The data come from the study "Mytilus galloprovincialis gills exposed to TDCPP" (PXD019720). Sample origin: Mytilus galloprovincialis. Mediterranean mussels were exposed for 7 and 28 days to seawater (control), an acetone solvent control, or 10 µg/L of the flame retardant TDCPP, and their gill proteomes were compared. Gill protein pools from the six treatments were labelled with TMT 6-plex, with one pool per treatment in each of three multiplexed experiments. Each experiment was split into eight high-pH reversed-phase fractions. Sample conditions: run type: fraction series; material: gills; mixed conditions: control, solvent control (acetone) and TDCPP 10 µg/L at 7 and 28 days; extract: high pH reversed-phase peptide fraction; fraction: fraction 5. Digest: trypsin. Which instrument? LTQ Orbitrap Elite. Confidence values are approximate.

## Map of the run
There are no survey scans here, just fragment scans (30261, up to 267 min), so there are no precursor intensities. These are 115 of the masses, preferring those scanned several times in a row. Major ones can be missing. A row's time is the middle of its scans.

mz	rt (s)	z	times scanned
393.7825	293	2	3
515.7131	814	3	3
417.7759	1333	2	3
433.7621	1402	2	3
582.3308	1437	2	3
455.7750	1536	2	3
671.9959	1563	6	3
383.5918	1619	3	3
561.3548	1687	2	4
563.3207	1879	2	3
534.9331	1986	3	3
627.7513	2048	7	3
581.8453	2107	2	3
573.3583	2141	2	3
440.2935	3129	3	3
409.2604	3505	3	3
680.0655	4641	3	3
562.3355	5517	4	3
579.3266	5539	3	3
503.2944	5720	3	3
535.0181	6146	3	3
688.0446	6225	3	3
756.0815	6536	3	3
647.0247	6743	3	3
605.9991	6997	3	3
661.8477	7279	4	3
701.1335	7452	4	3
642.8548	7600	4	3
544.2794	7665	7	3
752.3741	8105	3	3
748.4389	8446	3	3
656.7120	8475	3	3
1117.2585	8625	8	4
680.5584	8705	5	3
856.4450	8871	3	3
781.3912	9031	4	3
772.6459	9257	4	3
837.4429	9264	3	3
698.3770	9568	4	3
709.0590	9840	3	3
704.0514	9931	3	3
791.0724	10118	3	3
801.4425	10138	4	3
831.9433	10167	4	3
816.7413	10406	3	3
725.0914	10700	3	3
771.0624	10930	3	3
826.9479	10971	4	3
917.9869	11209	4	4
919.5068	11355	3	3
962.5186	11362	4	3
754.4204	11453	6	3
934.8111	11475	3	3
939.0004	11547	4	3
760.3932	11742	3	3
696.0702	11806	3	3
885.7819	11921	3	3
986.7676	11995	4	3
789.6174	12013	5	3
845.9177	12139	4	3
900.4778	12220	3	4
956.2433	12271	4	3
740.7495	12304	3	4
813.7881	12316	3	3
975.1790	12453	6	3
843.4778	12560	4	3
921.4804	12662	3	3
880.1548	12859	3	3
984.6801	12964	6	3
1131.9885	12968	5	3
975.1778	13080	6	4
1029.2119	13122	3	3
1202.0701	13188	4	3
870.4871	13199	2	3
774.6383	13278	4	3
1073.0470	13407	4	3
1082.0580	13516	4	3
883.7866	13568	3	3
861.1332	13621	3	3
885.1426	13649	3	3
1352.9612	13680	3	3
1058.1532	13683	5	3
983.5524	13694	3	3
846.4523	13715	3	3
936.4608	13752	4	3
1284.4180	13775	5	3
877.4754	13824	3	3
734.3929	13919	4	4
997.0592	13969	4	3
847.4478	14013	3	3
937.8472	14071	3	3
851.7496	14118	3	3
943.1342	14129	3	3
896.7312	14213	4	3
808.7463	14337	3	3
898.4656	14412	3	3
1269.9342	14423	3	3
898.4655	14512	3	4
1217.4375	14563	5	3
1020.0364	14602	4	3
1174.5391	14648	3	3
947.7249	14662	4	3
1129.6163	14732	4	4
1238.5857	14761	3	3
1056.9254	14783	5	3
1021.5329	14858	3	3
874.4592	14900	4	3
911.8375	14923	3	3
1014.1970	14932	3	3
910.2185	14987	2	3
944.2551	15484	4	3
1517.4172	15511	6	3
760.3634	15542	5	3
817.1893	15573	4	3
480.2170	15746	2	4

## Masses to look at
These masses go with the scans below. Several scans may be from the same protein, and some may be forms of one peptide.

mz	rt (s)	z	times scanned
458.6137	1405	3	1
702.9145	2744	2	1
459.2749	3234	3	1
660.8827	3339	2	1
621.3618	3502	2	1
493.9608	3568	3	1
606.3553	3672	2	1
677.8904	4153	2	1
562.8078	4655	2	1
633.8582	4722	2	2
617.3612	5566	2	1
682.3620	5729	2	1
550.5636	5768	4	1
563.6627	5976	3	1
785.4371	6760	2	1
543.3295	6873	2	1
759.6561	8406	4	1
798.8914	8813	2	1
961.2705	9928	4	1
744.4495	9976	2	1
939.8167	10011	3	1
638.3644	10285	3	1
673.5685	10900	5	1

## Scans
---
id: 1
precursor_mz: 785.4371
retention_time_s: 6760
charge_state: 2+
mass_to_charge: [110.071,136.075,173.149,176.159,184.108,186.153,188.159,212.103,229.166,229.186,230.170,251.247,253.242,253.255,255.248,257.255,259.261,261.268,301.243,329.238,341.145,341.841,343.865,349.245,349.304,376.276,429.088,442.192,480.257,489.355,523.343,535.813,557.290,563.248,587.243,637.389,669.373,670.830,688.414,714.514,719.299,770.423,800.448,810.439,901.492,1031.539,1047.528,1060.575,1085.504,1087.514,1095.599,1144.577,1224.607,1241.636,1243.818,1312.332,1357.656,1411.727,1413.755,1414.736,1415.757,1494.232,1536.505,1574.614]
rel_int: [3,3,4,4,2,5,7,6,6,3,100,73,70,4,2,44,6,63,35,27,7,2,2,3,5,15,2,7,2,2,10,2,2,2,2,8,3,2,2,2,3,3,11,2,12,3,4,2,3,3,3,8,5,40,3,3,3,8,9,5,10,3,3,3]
Ions assigned:
230.170 → cleaved tag
1241.636 → y8
301.243 → a1
329.238 → b1
376.276 → y1
901.492 → y5
800.448 → y4
523.343 → y2
1144.577 → y7
637.389 → y3
442.192 → int(PNET)
341.145 → int(PNE)
1224.607 → y8-NH3
1047.528 → b7
669.373 → b4
719.299 → int(PNETYN)
136.075 → imm(Y)
770.423 → b5
Candidate: (tmt)-VPNETYNFK(tmt)
Probability: 99%
Protein: Domain of unknown function with conserved HDNR motif domain-containing protein (MGAL_10B056787, A0A8B6DWI9)

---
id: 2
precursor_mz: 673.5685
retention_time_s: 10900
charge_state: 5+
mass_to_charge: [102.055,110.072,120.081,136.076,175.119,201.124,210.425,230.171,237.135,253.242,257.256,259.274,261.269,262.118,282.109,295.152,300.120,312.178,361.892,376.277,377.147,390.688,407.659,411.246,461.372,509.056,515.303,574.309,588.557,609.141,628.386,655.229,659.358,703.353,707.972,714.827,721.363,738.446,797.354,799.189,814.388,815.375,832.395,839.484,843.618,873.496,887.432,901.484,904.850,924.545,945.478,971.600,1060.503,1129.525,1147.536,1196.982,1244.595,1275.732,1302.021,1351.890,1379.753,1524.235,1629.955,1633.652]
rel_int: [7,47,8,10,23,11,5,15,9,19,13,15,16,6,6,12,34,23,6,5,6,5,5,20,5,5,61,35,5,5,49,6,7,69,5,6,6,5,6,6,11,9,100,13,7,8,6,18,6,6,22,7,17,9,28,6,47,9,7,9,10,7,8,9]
Ions assigned:
832.395 → y6
703.353 → y5
515.303 → b3
628.386 → b4
110.072 → imm(H)
1244.595 → y10
574.309 → y4
300.120 → int(PSD)
1147.536 → y9
175.119 → y1
312.178 → y2
945.478 → y7
411.246 → y3
1060.503 → y8
230.171 → cleaved tag
839.484 → b6
295.152 → y2-NH3
814.388 → y6-H2O
136.076 → imm(Y)
815.375 → y6-NH3
237.135 → int(HV)
1129.525 → y9-H2O
120.081 → imm(F)
102.055 → imm(E)
282.109 → int(PSD-H2O)
262.118 → int(NF)
377.147 → int(NFD)
Candidate: (tmt)-GLDIPNVK(tmt)HVVNFDLPSDIEEYVHR
Probability: 99%
Protein: RNA helicase (MGAL_10B055358, A0A8B6C6W9)

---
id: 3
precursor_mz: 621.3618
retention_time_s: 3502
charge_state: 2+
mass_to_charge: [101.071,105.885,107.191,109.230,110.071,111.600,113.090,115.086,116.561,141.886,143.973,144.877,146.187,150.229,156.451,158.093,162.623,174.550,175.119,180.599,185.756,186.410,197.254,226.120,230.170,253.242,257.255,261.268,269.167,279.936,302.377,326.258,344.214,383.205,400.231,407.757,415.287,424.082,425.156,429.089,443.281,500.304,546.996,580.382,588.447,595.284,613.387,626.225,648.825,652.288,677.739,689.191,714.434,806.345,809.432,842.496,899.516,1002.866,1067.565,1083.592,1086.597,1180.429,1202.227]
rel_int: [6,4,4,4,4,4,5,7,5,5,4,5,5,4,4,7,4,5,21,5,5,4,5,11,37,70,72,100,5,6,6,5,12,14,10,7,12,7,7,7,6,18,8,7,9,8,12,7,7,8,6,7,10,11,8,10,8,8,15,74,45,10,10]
Ions assigned:
230.170 → cleaved tag
175.119 → y1
500.304 → b3
383.205 → y3-NH3
613.387 → b4
415.287 → a2
344.214 → b1
714.434 → b5
842.496 → b6
400.231 → y3
158.093 → y1-NH3
443.281 → b2
101.071 → imm(Q)
Candidate: (tmt)-NVGITQPQR
Probability: 99%
Protein: Afadin (MGAL_10B075849, A0A8B6HJJ4)

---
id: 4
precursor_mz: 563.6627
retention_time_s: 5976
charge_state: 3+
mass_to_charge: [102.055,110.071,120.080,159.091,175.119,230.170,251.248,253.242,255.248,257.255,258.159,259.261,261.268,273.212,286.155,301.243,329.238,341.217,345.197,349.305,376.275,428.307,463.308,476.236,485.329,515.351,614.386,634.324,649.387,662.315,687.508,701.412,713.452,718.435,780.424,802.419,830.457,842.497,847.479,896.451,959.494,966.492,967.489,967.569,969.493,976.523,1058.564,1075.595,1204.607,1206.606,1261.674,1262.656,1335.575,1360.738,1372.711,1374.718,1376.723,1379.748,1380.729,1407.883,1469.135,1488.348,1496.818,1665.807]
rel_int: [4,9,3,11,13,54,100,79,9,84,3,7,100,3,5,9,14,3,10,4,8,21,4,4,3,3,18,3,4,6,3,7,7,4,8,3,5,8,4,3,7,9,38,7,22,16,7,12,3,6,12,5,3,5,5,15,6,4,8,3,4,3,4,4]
Ions assigned:
230.170 → cleaved tag
428.307 → b2
614.386 → b3
976.523 → y6
329.238 → b1
175.119 → y1
1261.674 → y8
1075.595 → y7
159.091 → imm(W)
301.243 → a1
842.497 → b5
959.494 → y6-NH3
713.452 → b4
1058.564 → y7-NH3
701.412 → y4-NH3
1360.738 → y9
830.457 → y5-NH3
102.055 → imm(E)
718.435 → y4
847.479 → y5
515.351 → y2-NH3
Candidate: (tmt)-VVWVEEGEK(tmt)R
Probability: 99%
Protein: RNA helicase (MGAL_10B055358, A0A8B6C6W9)

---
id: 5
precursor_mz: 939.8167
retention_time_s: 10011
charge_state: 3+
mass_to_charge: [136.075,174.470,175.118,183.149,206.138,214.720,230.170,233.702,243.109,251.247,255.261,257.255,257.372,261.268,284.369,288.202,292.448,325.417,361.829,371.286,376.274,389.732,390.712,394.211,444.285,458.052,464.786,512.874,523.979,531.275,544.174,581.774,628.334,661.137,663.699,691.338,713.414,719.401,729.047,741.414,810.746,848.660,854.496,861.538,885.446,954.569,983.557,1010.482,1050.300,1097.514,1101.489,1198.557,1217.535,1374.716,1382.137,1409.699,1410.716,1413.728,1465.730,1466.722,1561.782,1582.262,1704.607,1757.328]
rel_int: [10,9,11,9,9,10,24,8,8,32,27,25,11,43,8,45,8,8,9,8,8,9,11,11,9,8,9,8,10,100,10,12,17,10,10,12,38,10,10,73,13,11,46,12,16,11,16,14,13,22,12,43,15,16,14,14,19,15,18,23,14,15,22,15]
Ions assigned:
531.275 → b2
741.414 → b4
854.496 → b5
288.202 → y2
1198.557 → y11
713.414 → a4
230.170 → cleaved tag
1466.722 → y14 isotope
1097.514 → y10
1465.730 → y14
628.334 → b3
1010.482 → y9
691.338 → y6
175.118 → y1
136.075 → imm(Y)
Candidate: (tmt)-WDPILQNQQGPITSGYVSNSDIR
Probability: 99%
Protein: Uncharacterized protein (MGAL_10B092277A, A0A8B6DA98)

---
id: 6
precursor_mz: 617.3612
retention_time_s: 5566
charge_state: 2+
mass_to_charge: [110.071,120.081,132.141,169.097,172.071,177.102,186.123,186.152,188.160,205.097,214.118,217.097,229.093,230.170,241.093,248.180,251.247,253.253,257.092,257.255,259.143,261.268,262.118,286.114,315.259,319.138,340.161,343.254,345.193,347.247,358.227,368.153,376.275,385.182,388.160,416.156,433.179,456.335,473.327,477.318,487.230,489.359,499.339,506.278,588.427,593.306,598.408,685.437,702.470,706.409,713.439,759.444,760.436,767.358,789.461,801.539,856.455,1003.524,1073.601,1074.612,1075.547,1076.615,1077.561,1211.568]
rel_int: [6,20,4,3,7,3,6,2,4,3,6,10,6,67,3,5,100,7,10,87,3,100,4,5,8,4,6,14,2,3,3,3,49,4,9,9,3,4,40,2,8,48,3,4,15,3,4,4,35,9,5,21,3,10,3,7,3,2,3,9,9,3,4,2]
Ions assigned:
230.170 → cleaved tag
376.275 → y1
489.359 → y2
702.470 → y4
120.081 → imm(F)
588.427 → y3
416.156 → b5-NH3
172.071 → int(GGG)
801.539 → y5
229.093 → int(GGN)
286.114 → int(GGGN)
262.118 → b3
319.138 → b4
685.437 → y4-NH3
385.182 → int(GNVN)
205.097 → b2
177.102 → a2
433.179 → b5
Candidate: FGGGNVNVLK(tmt)
Probability: 99%
Protein: Trifunctional enzyme subunit alpha, mitochondrial (MGAL_10B033388, A0A8B6CMG1)

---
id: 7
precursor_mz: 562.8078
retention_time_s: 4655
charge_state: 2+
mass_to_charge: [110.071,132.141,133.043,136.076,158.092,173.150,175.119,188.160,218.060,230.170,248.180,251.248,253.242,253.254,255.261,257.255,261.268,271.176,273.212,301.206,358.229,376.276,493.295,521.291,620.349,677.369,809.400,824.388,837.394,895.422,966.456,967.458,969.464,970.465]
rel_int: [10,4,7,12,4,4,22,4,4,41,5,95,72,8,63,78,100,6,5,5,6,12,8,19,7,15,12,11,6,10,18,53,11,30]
Ions assigned:
230.170 → cleaved tag
175.119 → y1
521.291 → b3
677.369 → b5
136.076 → imm(Y)
493.295 → a3
620.349 → b4
133.043 → imm(C(cam))
271.176 → y2-NH3
358.229 → b2
273.212 → a1
301.206 → b1
158.092 → y1-NH3
Candidate: (tmt)-AGYVGC(cam)LR
Probability: 90%
Protein: Contactin associated protein-like 2 (MGAL_10B056265, A0A8B6CA87)

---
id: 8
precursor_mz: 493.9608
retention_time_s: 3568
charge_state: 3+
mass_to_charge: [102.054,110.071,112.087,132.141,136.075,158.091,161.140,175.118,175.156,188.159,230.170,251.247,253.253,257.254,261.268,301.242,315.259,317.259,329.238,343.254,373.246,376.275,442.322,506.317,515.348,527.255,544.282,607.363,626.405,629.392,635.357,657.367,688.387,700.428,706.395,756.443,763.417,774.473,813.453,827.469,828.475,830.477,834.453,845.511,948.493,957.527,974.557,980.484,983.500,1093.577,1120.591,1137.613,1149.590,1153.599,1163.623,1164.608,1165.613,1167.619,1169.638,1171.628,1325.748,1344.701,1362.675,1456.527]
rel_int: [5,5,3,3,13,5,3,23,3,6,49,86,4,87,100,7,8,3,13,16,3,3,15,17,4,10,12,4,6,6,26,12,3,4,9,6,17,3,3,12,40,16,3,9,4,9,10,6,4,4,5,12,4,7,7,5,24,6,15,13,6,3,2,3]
Ions assigned:
230.170 → cleaved tag
635.357 → b3
175.118 → y1
763.417 → b5
506.317 → b2
343.254 → b1
136.075 → imm(Y)
1137.613 → y8
974.557 → y7
706.395 → b4
957.527 → y7-NH3
845.511 → y6
315.259 → a1
629.392 → y3-NH3
1120.591 → y8-NH3
158.091 → y1-NH3
102.054 → imm(E)
607.363 → a3
700.428 → y4-NH3
515.348 → y2-NH3
948.493 → b7
112.087 → imm(R-NH3)
834.453 → b6
774.473 → y5
688.387 → b4-H2O
Candidate: (tmt)-LYEAGANK(tmt)R
Probability: 99%
Protein: Proteasome subunit alpha type (MGAL_10B021000, A0A8B6CYK1)

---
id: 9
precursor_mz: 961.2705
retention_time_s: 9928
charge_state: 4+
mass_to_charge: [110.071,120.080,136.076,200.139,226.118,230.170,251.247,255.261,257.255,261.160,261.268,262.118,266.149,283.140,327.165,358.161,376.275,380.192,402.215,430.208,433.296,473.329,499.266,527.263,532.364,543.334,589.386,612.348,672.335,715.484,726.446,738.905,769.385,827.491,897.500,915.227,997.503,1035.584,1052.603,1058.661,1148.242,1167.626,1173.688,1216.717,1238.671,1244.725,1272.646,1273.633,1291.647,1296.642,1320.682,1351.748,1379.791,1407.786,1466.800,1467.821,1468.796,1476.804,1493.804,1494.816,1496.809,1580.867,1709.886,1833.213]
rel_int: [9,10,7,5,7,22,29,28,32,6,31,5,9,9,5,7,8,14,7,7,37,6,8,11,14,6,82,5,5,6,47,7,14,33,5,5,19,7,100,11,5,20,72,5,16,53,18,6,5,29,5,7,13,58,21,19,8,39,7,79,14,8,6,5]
Ions assigned:
1052.603 → y8
589.386 → y4
1494.816 → b9
1173.688 → b6
1407.786 → b8
1244.725 → b7
726.446 → y5
1476.804 → b9-H2O
433.296 → y2
827.491 → y6
230.170 → cleaved tag
1167.626 → y9
1238.671 → y10
380.192 → int(PPAN)
532.364 → y3
1379.791 → a8
1058.661 → b5
527.263 → int(PPANF)
120.080 → imm(F)
283.140 → int(PAN)
110.071 → imm(H)
266.149 → int(PPA)
376.275 → y1
136.076 → imm(Y)
430.208 → int(PANF)
226.118 → int(PQ)
358.161 → int(LED)
1351.748 → y11
738.905 → b9-H2O++
1035.584 → y8-NH3
715.484 → b2
261.160 → int(FL)
327.165 → int(PQT)
672.335 → int(PANFLE)
262.118 → int(NF)
Candidate: (tmt)-K(tmt)QTLEDAYSPPANFLEIDIADPQTHGVGK(tmt)
Probability: 99%
Protein: Sorting nexin-3 (MGAL_10B035905, A0A8B6CN16)

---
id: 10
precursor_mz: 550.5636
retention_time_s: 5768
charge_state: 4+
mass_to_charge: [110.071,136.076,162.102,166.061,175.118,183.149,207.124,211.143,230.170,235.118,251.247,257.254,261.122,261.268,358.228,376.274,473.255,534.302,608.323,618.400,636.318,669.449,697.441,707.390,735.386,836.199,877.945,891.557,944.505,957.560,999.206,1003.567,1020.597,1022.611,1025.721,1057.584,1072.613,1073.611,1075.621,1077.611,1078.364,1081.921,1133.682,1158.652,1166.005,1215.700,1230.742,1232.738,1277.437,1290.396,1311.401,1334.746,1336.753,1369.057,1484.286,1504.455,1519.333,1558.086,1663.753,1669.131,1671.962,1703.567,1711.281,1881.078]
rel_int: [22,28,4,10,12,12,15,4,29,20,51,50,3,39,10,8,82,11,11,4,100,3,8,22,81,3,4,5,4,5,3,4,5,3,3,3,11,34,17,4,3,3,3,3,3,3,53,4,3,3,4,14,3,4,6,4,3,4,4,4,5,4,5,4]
Ions assigned:
636.318 → b3
473.255 → b2
735.386 → b4
1230.742 → y8
230.170 → cleaved tag
136.076 → imm(Y)
707.390 → a4
110.071 → imm(H)
235.118 → int(PH)
207.124 → int(PH-CO)
183.149 → int(PI-CO)
175.118 → y1
608.323 → a3
534.302 → y4
358.228 → b1
697.441 → int(PIEK(tmt))
1020.597 → y6
891.557 → y5
957.560 → int(PIEK(tmt)PY)
1003.567 → y6-NH3
211.143 → int(PI)
261.122 → int(PY)
1133.682 → y7
Candidate: (tmt)-QDYVPHPIEK(tmt)PYVR
Probability: 99%
Protein: Uncharacterized protein (MGAL_10B032242, A0A8B6H2V7)

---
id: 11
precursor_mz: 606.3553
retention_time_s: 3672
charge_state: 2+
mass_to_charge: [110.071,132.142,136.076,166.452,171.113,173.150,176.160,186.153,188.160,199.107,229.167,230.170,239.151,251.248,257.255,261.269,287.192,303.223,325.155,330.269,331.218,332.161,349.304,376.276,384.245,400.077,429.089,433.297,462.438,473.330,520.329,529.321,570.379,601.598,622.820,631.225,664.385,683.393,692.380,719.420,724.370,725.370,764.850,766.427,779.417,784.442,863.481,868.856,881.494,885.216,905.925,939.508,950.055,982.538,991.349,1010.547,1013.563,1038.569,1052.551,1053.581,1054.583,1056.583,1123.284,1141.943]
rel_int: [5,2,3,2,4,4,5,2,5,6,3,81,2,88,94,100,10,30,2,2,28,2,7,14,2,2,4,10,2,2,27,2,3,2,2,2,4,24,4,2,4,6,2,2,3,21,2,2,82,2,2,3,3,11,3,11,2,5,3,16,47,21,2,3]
Ions assigned:
881.494 → y6
230.170 → cleaved tag
303.223 → a1
331.218 → b1
520.329 → y3
683.393 → y4
784.442 → y5
376.276 → y1
433.297 → y2
664.385 → a4
692.380 → b4
779.417 → b5
136.076 → imm(Y)
766.427 → y5-H2O
863.481 → y6-H2O
529.321 → b3
Candidate: (tmt)-TPTYSGK(tmt)
Probability: 99%
Protein: Ankyrin (MGAL_10B052103, A0A8B6H9A3)

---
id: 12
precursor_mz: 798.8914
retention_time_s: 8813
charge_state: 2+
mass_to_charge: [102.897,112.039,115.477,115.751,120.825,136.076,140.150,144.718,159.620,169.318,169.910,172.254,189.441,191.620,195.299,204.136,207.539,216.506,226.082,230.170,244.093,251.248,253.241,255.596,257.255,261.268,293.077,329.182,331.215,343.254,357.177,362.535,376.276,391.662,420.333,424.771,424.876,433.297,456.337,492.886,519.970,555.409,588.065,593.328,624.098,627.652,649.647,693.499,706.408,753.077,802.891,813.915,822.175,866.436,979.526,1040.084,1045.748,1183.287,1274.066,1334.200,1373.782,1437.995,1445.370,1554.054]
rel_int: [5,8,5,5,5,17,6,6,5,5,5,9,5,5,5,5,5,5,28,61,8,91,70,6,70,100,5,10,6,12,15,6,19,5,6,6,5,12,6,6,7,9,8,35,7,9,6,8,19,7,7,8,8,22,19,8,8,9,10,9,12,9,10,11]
Ions assigned:
230.170 → cleaved tag
593.328 → y3
226.082 → b2-H2O
866.436 → y5
376.276 → y1
706.408 → y4
979.526 → y6
357.177 → b3
433.297 → y2
329.182 → a3
244.093 → b2
Candidate: (ac)-SNLC(cam)TLC(cam)IC(cam)GK(tmt)
Probability: 99%
Protein: Uncharacterized protein (MGAL_10B032242, A0A8B6H2V7)

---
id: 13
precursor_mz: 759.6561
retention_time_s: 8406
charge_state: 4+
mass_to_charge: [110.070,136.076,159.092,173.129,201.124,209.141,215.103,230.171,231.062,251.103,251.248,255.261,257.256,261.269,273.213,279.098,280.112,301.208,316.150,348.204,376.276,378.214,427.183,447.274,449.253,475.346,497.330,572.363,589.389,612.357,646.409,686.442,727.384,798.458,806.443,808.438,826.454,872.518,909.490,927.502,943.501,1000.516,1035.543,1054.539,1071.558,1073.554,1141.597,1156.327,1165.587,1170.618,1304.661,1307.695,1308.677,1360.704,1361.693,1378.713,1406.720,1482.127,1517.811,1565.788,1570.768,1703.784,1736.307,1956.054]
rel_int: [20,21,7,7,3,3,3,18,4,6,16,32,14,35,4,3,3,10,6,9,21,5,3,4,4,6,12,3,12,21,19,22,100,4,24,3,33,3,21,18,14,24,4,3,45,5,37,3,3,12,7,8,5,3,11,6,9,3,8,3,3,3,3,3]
Ions assigned:
727.384 → b5
1071.558 → y8
1141.597 → b9
826.454 → b6
806.443 → y5
1000.516 → y7
136.076 → imm(Y)
376.276 → y1
909.490 → b7-H2O
612.357 → b4
110.070 → imm(H)
646.409 → y4
927.502 → b7
230.171 → cleaved tag
943.501 → y6
589.389 → y3
1170.618 → y9
497.330 → b3
301.208 → b1
348.204 → int(PLH)
1307.695 → y10
173.129 → int(VT-CO)
1304.661 → b10
251.103 → int(DY-CO)
316.150 → int(DVT)
475.346 → y2
449.253 → int(TPLH)
798.458 → a6
273.213 → a1
231.062 → int(DD)
447.274 → int(PLHV)
808.438 → b6-H2O
201.124 → int(VT)
279.098 → int(DY)
427.183 → int(PVDD)
1054.539 → y8-NH3
572.363 → y3-NH3
215.103 → int(VD)
Candidate: (tmt)-APVDDVTVDYLTPLHVAGHC(cam)GNVK(tmt)
Probability: 99%
Protein: Ankyrin (MGAL_10B052103, A0A8B6H9A3)

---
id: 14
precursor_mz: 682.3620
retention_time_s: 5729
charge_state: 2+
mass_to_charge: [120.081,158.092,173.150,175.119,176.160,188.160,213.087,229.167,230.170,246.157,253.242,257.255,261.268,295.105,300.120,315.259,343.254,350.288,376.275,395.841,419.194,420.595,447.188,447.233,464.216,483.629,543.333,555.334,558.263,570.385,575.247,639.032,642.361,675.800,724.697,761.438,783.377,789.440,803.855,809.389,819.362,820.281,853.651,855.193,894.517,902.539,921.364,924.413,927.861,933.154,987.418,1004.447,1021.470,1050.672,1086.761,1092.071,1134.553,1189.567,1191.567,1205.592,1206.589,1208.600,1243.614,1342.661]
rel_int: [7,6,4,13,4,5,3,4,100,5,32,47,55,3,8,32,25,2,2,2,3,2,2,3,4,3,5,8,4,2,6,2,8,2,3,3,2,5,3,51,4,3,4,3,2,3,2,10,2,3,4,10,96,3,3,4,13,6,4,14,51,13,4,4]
Ions assigned:
230.170 → cleaved tag
1021.470 → y9
809.389 → y7
315.259 → a1
343.254 → b1
175.119 → y1
1004.447 → y9-NH3
924.413 → y8
555.334 → b3
642.361 → b4
300.120 → int(PDS)
120.081 → imm(F)
575.247 → int(PDSFQ)
158.092 → y1-NH3
789.440 → b5
246.157 → y2
558.263 → y5-NH3
761.438 → a5
447.233 → y4
447.188 → int(PDSF)
Candidate: (tmt)-IPDSFQNSAR
Probability: 99%
Protein: Dimethylargininase (MGAL_10B057303, A0A8B6D255)

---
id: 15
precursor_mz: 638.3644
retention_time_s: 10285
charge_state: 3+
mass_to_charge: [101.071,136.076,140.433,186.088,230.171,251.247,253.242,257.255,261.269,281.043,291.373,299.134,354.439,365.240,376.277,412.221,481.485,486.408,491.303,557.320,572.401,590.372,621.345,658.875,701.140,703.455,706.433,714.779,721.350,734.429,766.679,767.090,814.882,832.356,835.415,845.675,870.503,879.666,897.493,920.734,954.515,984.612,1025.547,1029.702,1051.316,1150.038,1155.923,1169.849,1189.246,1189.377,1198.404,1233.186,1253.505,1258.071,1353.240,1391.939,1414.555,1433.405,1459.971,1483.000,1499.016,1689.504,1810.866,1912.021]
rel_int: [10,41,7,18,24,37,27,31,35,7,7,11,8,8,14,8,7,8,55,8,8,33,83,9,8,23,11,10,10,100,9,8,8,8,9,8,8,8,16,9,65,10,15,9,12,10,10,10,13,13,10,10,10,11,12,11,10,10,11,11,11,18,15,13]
Ions assigned:
734.429 → b4
621.345 → b3
954.515 → b6
491.303 → y2
136.076 → imm(Y)
590.372 → y3
230.171 → cleaved tag
703.455 → y4
186.088 → int(GQ)
897.493 → b5
1025.547 → b7
376.277 → y1
706.433 → a4
101.071 → imm(Q)
365.240 → a1
Candidate: (tmt)-YLDLYGAGQLVDK(tmt)
Probability: 99%
Protein: Trifunctional enzyme subunit alpha, mitochondrial (MGAL_10B033388, A0A8B6CMG1)

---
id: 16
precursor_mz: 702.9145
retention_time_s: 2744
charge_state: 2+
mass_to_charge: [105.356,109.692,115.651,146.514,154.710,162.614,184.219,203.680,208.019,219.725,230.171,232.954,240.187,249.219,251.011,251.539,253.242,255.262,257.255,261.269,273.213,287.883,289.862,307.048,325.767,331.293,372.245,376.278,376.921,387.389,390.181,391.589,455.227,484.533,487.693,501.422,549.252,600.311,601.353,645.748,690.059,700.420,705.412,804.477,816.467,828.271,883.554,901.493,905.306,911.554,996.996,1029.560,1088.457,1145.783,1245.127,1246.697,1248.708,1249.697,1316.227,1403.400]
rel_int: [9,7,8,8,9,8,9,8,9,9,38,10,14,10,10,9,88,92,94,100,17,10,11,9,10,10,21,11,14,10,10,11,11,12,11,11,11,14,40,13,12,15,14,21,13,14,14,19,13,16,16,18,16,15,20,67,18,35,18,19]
Ions assigned:
601.353 → b4
230.171 → cleaved tag
372.245 → b2
804.477 → y5
901.493 → b7
1029.560 → b8
273.213 → a1
700.420 → b5
705.412 → y4
376.278 → y1
Candidate: (tmt)-AATQVSNQK(tmt)
Probability: 70%
Runners-up: another sequence or form (prob. 30%)
Protein: Mitochondria-eating protein C-terminal domain-containing protein (MGAL_10B041261, A0A8B6BPI8), if the peptide is right

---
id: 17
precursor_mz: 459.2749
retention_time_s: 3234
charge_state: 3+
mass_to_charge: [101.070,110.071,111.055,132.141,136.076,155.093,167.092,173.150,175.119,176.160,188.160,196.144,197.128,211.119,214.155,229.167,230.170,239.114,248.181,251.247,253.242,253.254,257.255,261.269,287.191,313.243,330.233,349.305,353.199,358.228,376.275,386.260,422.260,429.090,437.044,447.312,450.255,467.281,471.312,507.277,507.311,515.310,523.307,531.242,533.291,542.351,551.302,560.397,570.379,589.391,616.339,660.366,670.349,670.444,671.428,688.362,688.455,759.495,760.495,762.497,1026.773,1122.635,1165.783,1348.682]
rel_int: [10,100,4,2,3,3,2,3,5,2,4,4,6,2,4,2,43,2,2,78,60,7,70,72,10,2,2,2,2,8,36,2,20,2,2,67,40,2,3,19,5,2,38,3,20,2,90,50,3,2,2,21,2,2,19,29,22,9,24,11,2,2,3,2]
Ions assigned:
110.071 → imm(H)
551.302 → b3
447.312 → y2
560.397 → y3
230.170 → cleaved tag
450.255 → b2
523.307 → a3
376.275 → y1
688.362 → b4
688.455 → y4
660.366 → a4
422.260 → a2
533.291 → b3-H2O
671.428 → y4-NH3
287.191 → b1
101.070 → imm(Q)
136.076 → imm(Y)
670.349 → b4-H2O
239.114 → int(TH)
670.444 → y4-H2O
211.119 → int(TH-CO)
Candidate: (tmt)-GYTHQLAK(tmt)
Probability: 99%
Protein: 17 beta-hydroxysteroid dehydrogenase 12 (U3GLV7)

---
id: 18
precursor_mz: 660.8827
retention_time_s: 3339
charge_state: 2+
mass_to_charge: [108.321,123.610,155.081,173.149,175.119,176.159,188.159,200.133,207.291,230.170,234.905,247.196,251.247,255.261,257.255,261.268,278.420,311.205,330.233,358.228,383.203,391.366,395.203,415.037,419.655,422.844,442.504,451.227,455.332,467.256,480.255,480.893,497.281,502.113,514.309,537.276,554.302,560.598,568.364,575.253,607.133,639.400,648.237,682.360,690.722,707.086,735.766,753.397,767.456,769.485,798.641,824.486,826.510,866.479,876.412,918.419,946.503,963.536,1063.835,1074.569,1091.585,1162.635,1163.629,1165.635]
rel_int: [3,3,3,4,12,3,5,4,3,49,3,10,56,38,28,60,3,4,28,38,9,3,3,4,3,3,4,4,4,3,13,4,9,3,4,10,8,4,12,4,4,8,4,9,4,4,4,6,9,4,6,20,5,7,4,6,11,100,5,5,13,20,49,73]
Ions assigned:
963.536 → y9
230.170 → cleaved tag
358.228 → b1
330.233 → a1
824.486 → b6
480.255 → y4-NH3
175.119 → y1
568.364 → b3
946.503 → y9-NH3
537.276 → y5-NH3
497.281 → y4
682.360 → y6
383.203 → y3-NH3
767.456 → b5
639.400 → b4
554.302 → y5
866.479 → y8
753.397 → y7
467.256 → int(PLAQG)
Candidate: (tmt)-QPLAQGPPQR
Probability: 99%
Protein: Uncharacterized protein (AM593_08280, A0A3L5TT80)

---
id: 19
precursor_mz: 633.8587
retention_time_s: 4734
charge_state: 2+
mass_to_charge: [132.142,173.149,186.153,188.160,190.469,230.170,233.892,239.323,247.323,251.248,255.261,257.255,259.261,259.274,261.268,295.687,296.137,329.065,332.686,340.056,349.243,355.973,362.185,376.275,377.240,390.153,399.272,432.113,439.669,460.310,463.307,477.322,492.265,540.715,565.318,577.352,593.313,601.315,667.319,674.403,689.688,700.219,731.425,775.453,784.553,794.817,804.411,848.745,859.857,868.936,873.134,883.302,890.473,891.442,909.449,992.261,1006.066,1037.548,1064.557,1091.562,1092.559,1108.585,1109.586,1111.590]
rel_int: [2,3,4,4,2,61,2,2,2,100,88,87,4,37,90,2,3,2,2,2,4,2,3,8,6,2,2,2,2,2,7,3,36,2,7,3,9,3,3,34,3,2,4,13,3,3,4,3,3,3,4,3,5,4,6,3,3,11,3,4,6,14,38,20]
Ions assigned:
230.170 → cleaved tag
492.265 → b2
674.403 → y4
775.453 → y5
593.313 → b3
376.275 → y1
463.307 → y2
565.318 → a3
377.240 → b1
890.473 → y6
804.411 → b5
349.243 → a1
891.442 → b6
577.352 → y3
Candidate: (tmt)-FDTPNSK(tmt)
Probability: 99%
Protein: Trifunctional enzyme subunit alpha, mitochondrial (MGAL_10B033388, A0A8B6CMG1)

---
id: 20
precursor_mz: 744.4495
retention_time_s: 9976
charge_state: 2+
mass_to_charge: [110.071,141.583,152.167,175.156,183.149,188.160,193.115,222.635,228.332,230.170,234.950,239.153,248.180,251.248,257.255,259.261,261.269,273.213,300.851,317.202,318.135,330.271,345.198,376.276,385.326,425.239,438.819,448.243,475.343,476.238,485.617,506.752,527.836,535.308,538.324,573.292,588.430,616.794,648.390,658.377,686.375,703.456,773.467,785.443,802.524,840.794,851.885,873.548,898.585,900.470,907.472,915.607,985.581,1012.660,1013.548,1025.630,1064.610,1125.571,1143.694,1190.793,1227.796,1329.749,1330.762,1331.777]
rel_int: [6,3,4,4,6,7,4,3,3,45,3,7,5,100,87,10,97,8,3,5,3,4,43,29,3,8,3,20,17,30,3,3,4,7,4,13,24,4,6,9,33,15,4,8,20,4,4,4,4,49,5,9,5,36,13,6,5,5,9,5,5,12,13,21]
Ions assigned:
900.470 → b6
230.170 → cleaved tag
345.198 → b1
1012.660 → y7
686.375 → b4
476.238 → b2
376.276 → y1
588.430 → y3
802.524 → y5
448.243 → a2
475.343 → y2
703.456 → y4
1013.548 → b7
573.292 → b3
1143.694 → y8
915.607 → y6
658.377 → a4
785.443 → b5
425.239 → int(PIVD)
317.202 → a1
898.585 → y6-NH3
538.324 → int(PIVDL)
Candidate: (tmt)-DMPIVDLVK(tmt)
Probability: 99%
Protein: Proteasome subunit alpha type (MGAL_10B021000, A0A8B6CYK1)

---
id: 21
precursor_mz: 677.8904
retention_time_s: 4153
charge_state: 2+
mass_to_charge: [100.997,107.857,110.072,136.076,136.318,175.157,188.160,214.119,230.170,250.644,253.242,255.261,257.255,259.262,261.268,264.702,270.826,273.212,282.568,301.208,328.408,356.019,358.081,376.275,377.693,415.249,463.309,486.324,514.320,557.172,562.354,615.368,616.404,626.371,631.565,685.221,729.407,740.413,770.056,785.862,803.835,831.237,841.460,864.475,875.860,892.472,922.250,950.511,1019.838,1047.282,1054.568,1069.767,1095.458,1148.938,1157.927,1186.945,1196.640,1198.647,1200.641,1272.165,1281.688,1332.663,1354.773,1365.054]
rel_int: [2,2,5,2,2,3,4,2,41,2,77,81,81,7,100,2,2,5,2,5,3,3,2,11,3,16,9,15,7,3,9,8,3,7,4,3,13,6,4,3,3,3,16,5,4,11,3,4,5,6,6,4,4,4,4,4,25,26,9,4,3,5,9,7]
Ions assigned:
230.170 → cleaved tag
415.249 → b2
841.460 → y5
486.324 → a3
729.407 → b5
376.275 → y1
892.472 → b6
1354.773 → precursor
463.309 → y2
615.368 → b4
626.371 → y3
514.320 → b3
740.413 → y4
1054.568 → y7
864.475 → a6
301.208 → b1
273.212 → a1
136.076 → imm(Y)
Candidate: (tmt)-ANVTNYSK(tmt)
Probability: 99%
Protein: Mitochondria-eating protein C-terminal domain-containing protein (MGAL_10B041261, A0A8B6BPI8)

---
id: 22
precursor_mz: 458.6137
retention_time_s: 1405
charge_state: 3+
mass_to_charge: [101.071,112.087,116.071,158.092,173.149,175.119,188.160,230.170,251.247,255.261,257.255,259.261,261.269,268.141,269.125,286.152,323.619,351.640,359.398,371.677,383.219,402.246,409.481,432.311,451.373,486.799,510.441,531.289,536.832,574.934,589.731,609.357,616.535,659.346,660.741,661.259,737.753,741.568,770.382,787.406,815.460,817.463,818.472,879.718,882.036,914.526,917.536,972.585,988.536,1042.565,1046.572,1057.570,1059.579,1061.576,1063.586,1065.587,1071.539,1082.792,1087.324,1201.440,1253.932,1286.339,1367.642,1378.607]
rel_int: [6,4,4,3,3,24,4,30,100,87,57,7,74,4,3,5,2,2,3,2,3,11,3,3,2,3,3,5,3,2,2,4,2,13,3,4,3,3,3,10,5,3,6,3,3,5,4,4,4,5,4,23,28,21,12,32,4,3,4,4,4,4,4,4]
Ions assigned:
230.170 → cleaved tag
175.119 → y1
659.346 → y5
402.246 → y3
787.406 → y6
101.071 → imm(Q)
286.152 → y2-NH3
531.289 → y4
112.087 → imm(R-NH3)
972.585 → b4
158.092 → y1-NH3
770.382 → y6-NH3
486.799 → b4++
Candidate: (tmt)-K(tmt)QQEVQR
Probability: 90%
Protein: Uncharacterized protein (MGAL_10B092277A, A0A8B6DA98)

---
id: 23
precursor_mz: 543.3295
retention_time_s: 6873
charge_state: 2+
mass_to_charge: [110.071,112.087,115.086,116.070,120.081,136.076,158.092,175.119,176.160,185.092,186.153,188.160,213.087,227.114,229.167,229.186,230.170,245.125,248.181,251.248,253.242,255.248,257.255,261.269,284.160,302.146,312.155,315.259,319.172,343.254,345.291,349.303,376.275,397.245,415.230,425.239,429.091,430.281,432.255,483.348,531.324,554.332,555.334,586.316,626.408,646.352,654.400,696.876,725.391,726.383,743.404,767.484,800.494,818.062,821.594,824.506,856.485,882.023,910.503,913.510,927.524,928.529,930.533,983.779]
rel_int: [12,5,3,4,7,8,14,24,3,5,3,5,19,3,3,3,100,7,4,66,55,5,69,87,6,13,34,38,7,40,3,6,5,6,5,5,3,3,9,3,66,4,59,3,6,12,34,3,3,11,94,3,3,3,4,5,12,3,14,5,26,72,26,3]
Ions assigned:
230.170 → cleaved tag
743.404 → y7
531.324 → y5
555.334 → b3
343.254 → b1
315.259 → a1
654.400 → b4
312.155 → int(PDV)
175.119 → y1
158.092 → y1-NH3
302.146 → y3-NH3
646.352 → y6
726.383 → y7-NH3
432.255 → y4
245.125 → y2-NH3
319.172 → y3
626.408 → a4
425.239 → int(PDVI)
415.230 → y4-NH3
824.506 → b6
112.087 → imm(R-NH3)
767.484 → b5
725.391 → y7-H2O
Candidate: (tmt)-LPDVIGSR
Probability: 99%
Protein: NAD-dependent epimerase/dehydratase domain-containing protein (MGAL_10B057616, A0A8B6HBX5)

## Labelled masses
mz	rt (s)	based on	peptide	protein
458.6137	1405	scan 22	(tmt)-K(tmt)QQEVQR	Uncharacterized protein (A0A8B6DA98)
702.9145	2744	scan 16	(tmt)-AATQVSNQK(tmt) (uncertain)	Mitochondria-eating protein C-terminal domain-containing protein (A0A8B6BPI8), if the peptide is right
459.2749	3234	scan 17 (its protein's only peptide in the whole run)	(tmt)-GYTHQLAK(tmt)	17 beta-hydroxysteroid dehydrogenase 12 (U3GLV7) (rests on one peptide)
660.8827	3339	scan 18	(tmt)-QPLAQGPPQR	Uncharacterized protein (A0A3L5TT80)
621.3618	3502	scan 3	(tmt)-NVGITQPQR	Afadin (A0A8B6HJJ4)
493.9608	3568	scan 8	(tmt)-LYEAGANK(tmt)R	Proteasome subunit alpha type (A0A8B6CYK1)
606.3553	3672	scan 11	(tmt)-TPTYSGK(tmt)	Ankyrin (A0A8B6H9A3)
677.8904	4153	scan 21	(tmt)-ANVTNYSK(tmt)	Mitochondria-eating protein C-terminal domain-containing protein (A0A8B6BPI8)
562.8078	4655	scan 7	(tmt)-AGYVGC(cam)LR	Contactin associated protein-like 2 (A0A8B6CA87)
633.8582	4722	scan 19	(tmt)-FDTPNSK(tmt)	Trifunctional enzyme subunit alpha, mitochondrial (A0A8B6CMG1)
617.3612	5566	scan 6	FGGGNVNVLK(tmt)	Trifunctional enzyme subunit alpha, mitochondrial (A0A8B6CMG1)
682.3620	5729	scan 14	(tmt)-IPDSFQNSAR	Dimethylargininase (A0A8B6D255)
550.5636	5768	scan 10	(tmt)-QDYVPHPIEK(tmt)PYVR	Uncharacterized protein (A0A8B6H2V7)
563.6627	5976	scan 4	(tmt)-VVWVEEGEK(tmt)R	RNA helicase (A0A8B6C6W9)
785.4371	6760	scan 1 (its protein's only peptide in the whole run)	(tmt)-VPNETYNFK(tmt)	Domain of unknown function with conserved HDNR motif domain-containing protein (A0A8B6DWI9) (rests on one peptide)
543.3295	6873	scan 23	(tmt)-LPDVIGSR	NAD-dependent epimerase/dehydratase domain-containing protein (A0A8B6HBX5)
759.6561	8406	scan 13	(tmt)-APVDDVTVDYLTPLHVAGHC(cam)GNVK(tmt)	Ankyrin (A0A8B6H9A3)
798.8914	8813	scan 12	(ac)-SNLC(cam)TLC(cam)IC(cam)GK(tmt)	Uncharacterized protein (A0A8B6H2V7)
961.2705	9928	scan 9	(tmt)-K(tmt)QTLEDAYSPPANFLEIDIADPQTHGVGK(tmt)	Sorting nexin-3 (A0A8B6CN16)
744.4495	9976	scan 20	(tmt)-DMPIVDLVK(tmt)	Proteasome subunit alpha type (A0A8B6CYK1)
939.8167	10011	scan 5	(tmt)-WDPILQNQQGPITSGYVSNSDIR	Uncharacterized protein (A0A8B6DA98)
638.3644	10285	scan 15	(tmt)-YLDLYGAGQLVDK(tmt)	Trifunctional enzyme subunit alpha, mitochondrial (A0A8B6CMG1)
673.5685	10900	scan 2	(tmt)-GLDIPNVK(tmt)HVVNFDLPSDIEEYVHR	RNA helicase (A0A8B6C6W9)

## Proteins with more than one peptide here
- Scans 2 and 4: 2 peptides of RNA helicase (MGAL_10B055358, A0A8B6C6W9). These scans cover residues 585-594 and 671-695 of its 820 residues.
- Scans 5 and 22: 2 peptides of Uncharacterized protein (MGAL_10B092277A, A0A8B6DA98). These scans cover residues 9-31 and 456-462 of its 588 residues.
- Scans 6, 15 and 19: 3 peptides of Trifunctional enzyme subunit alpha, mitochondrial (MGAL_10B033388, A0A8B6CMG1). These scans cover residues 53-59, 612-621 and 720-732 of its 764 residues.
- Scans 8 and 20: 2 peptides of Proteasome subunit alpha type (MGAL_10B021000, A0A8B6CYK1). These scans cover residues 58-66 and 184-192 of its 255 residues.
- Scans 10 and 12: 2 peptides of Uncharacterized protein (MGAL_10B032242, A0A8B6H2V7). These scans cover residues 2-12 and 70-83 of its 455 residues.
- Scans 11 and 13: 2 peptides of Ankyrin (MGAL_10B052103, A0A8B6H9A3). These scans cover residues 314-337 and 1107-1113 of its 1193 residues.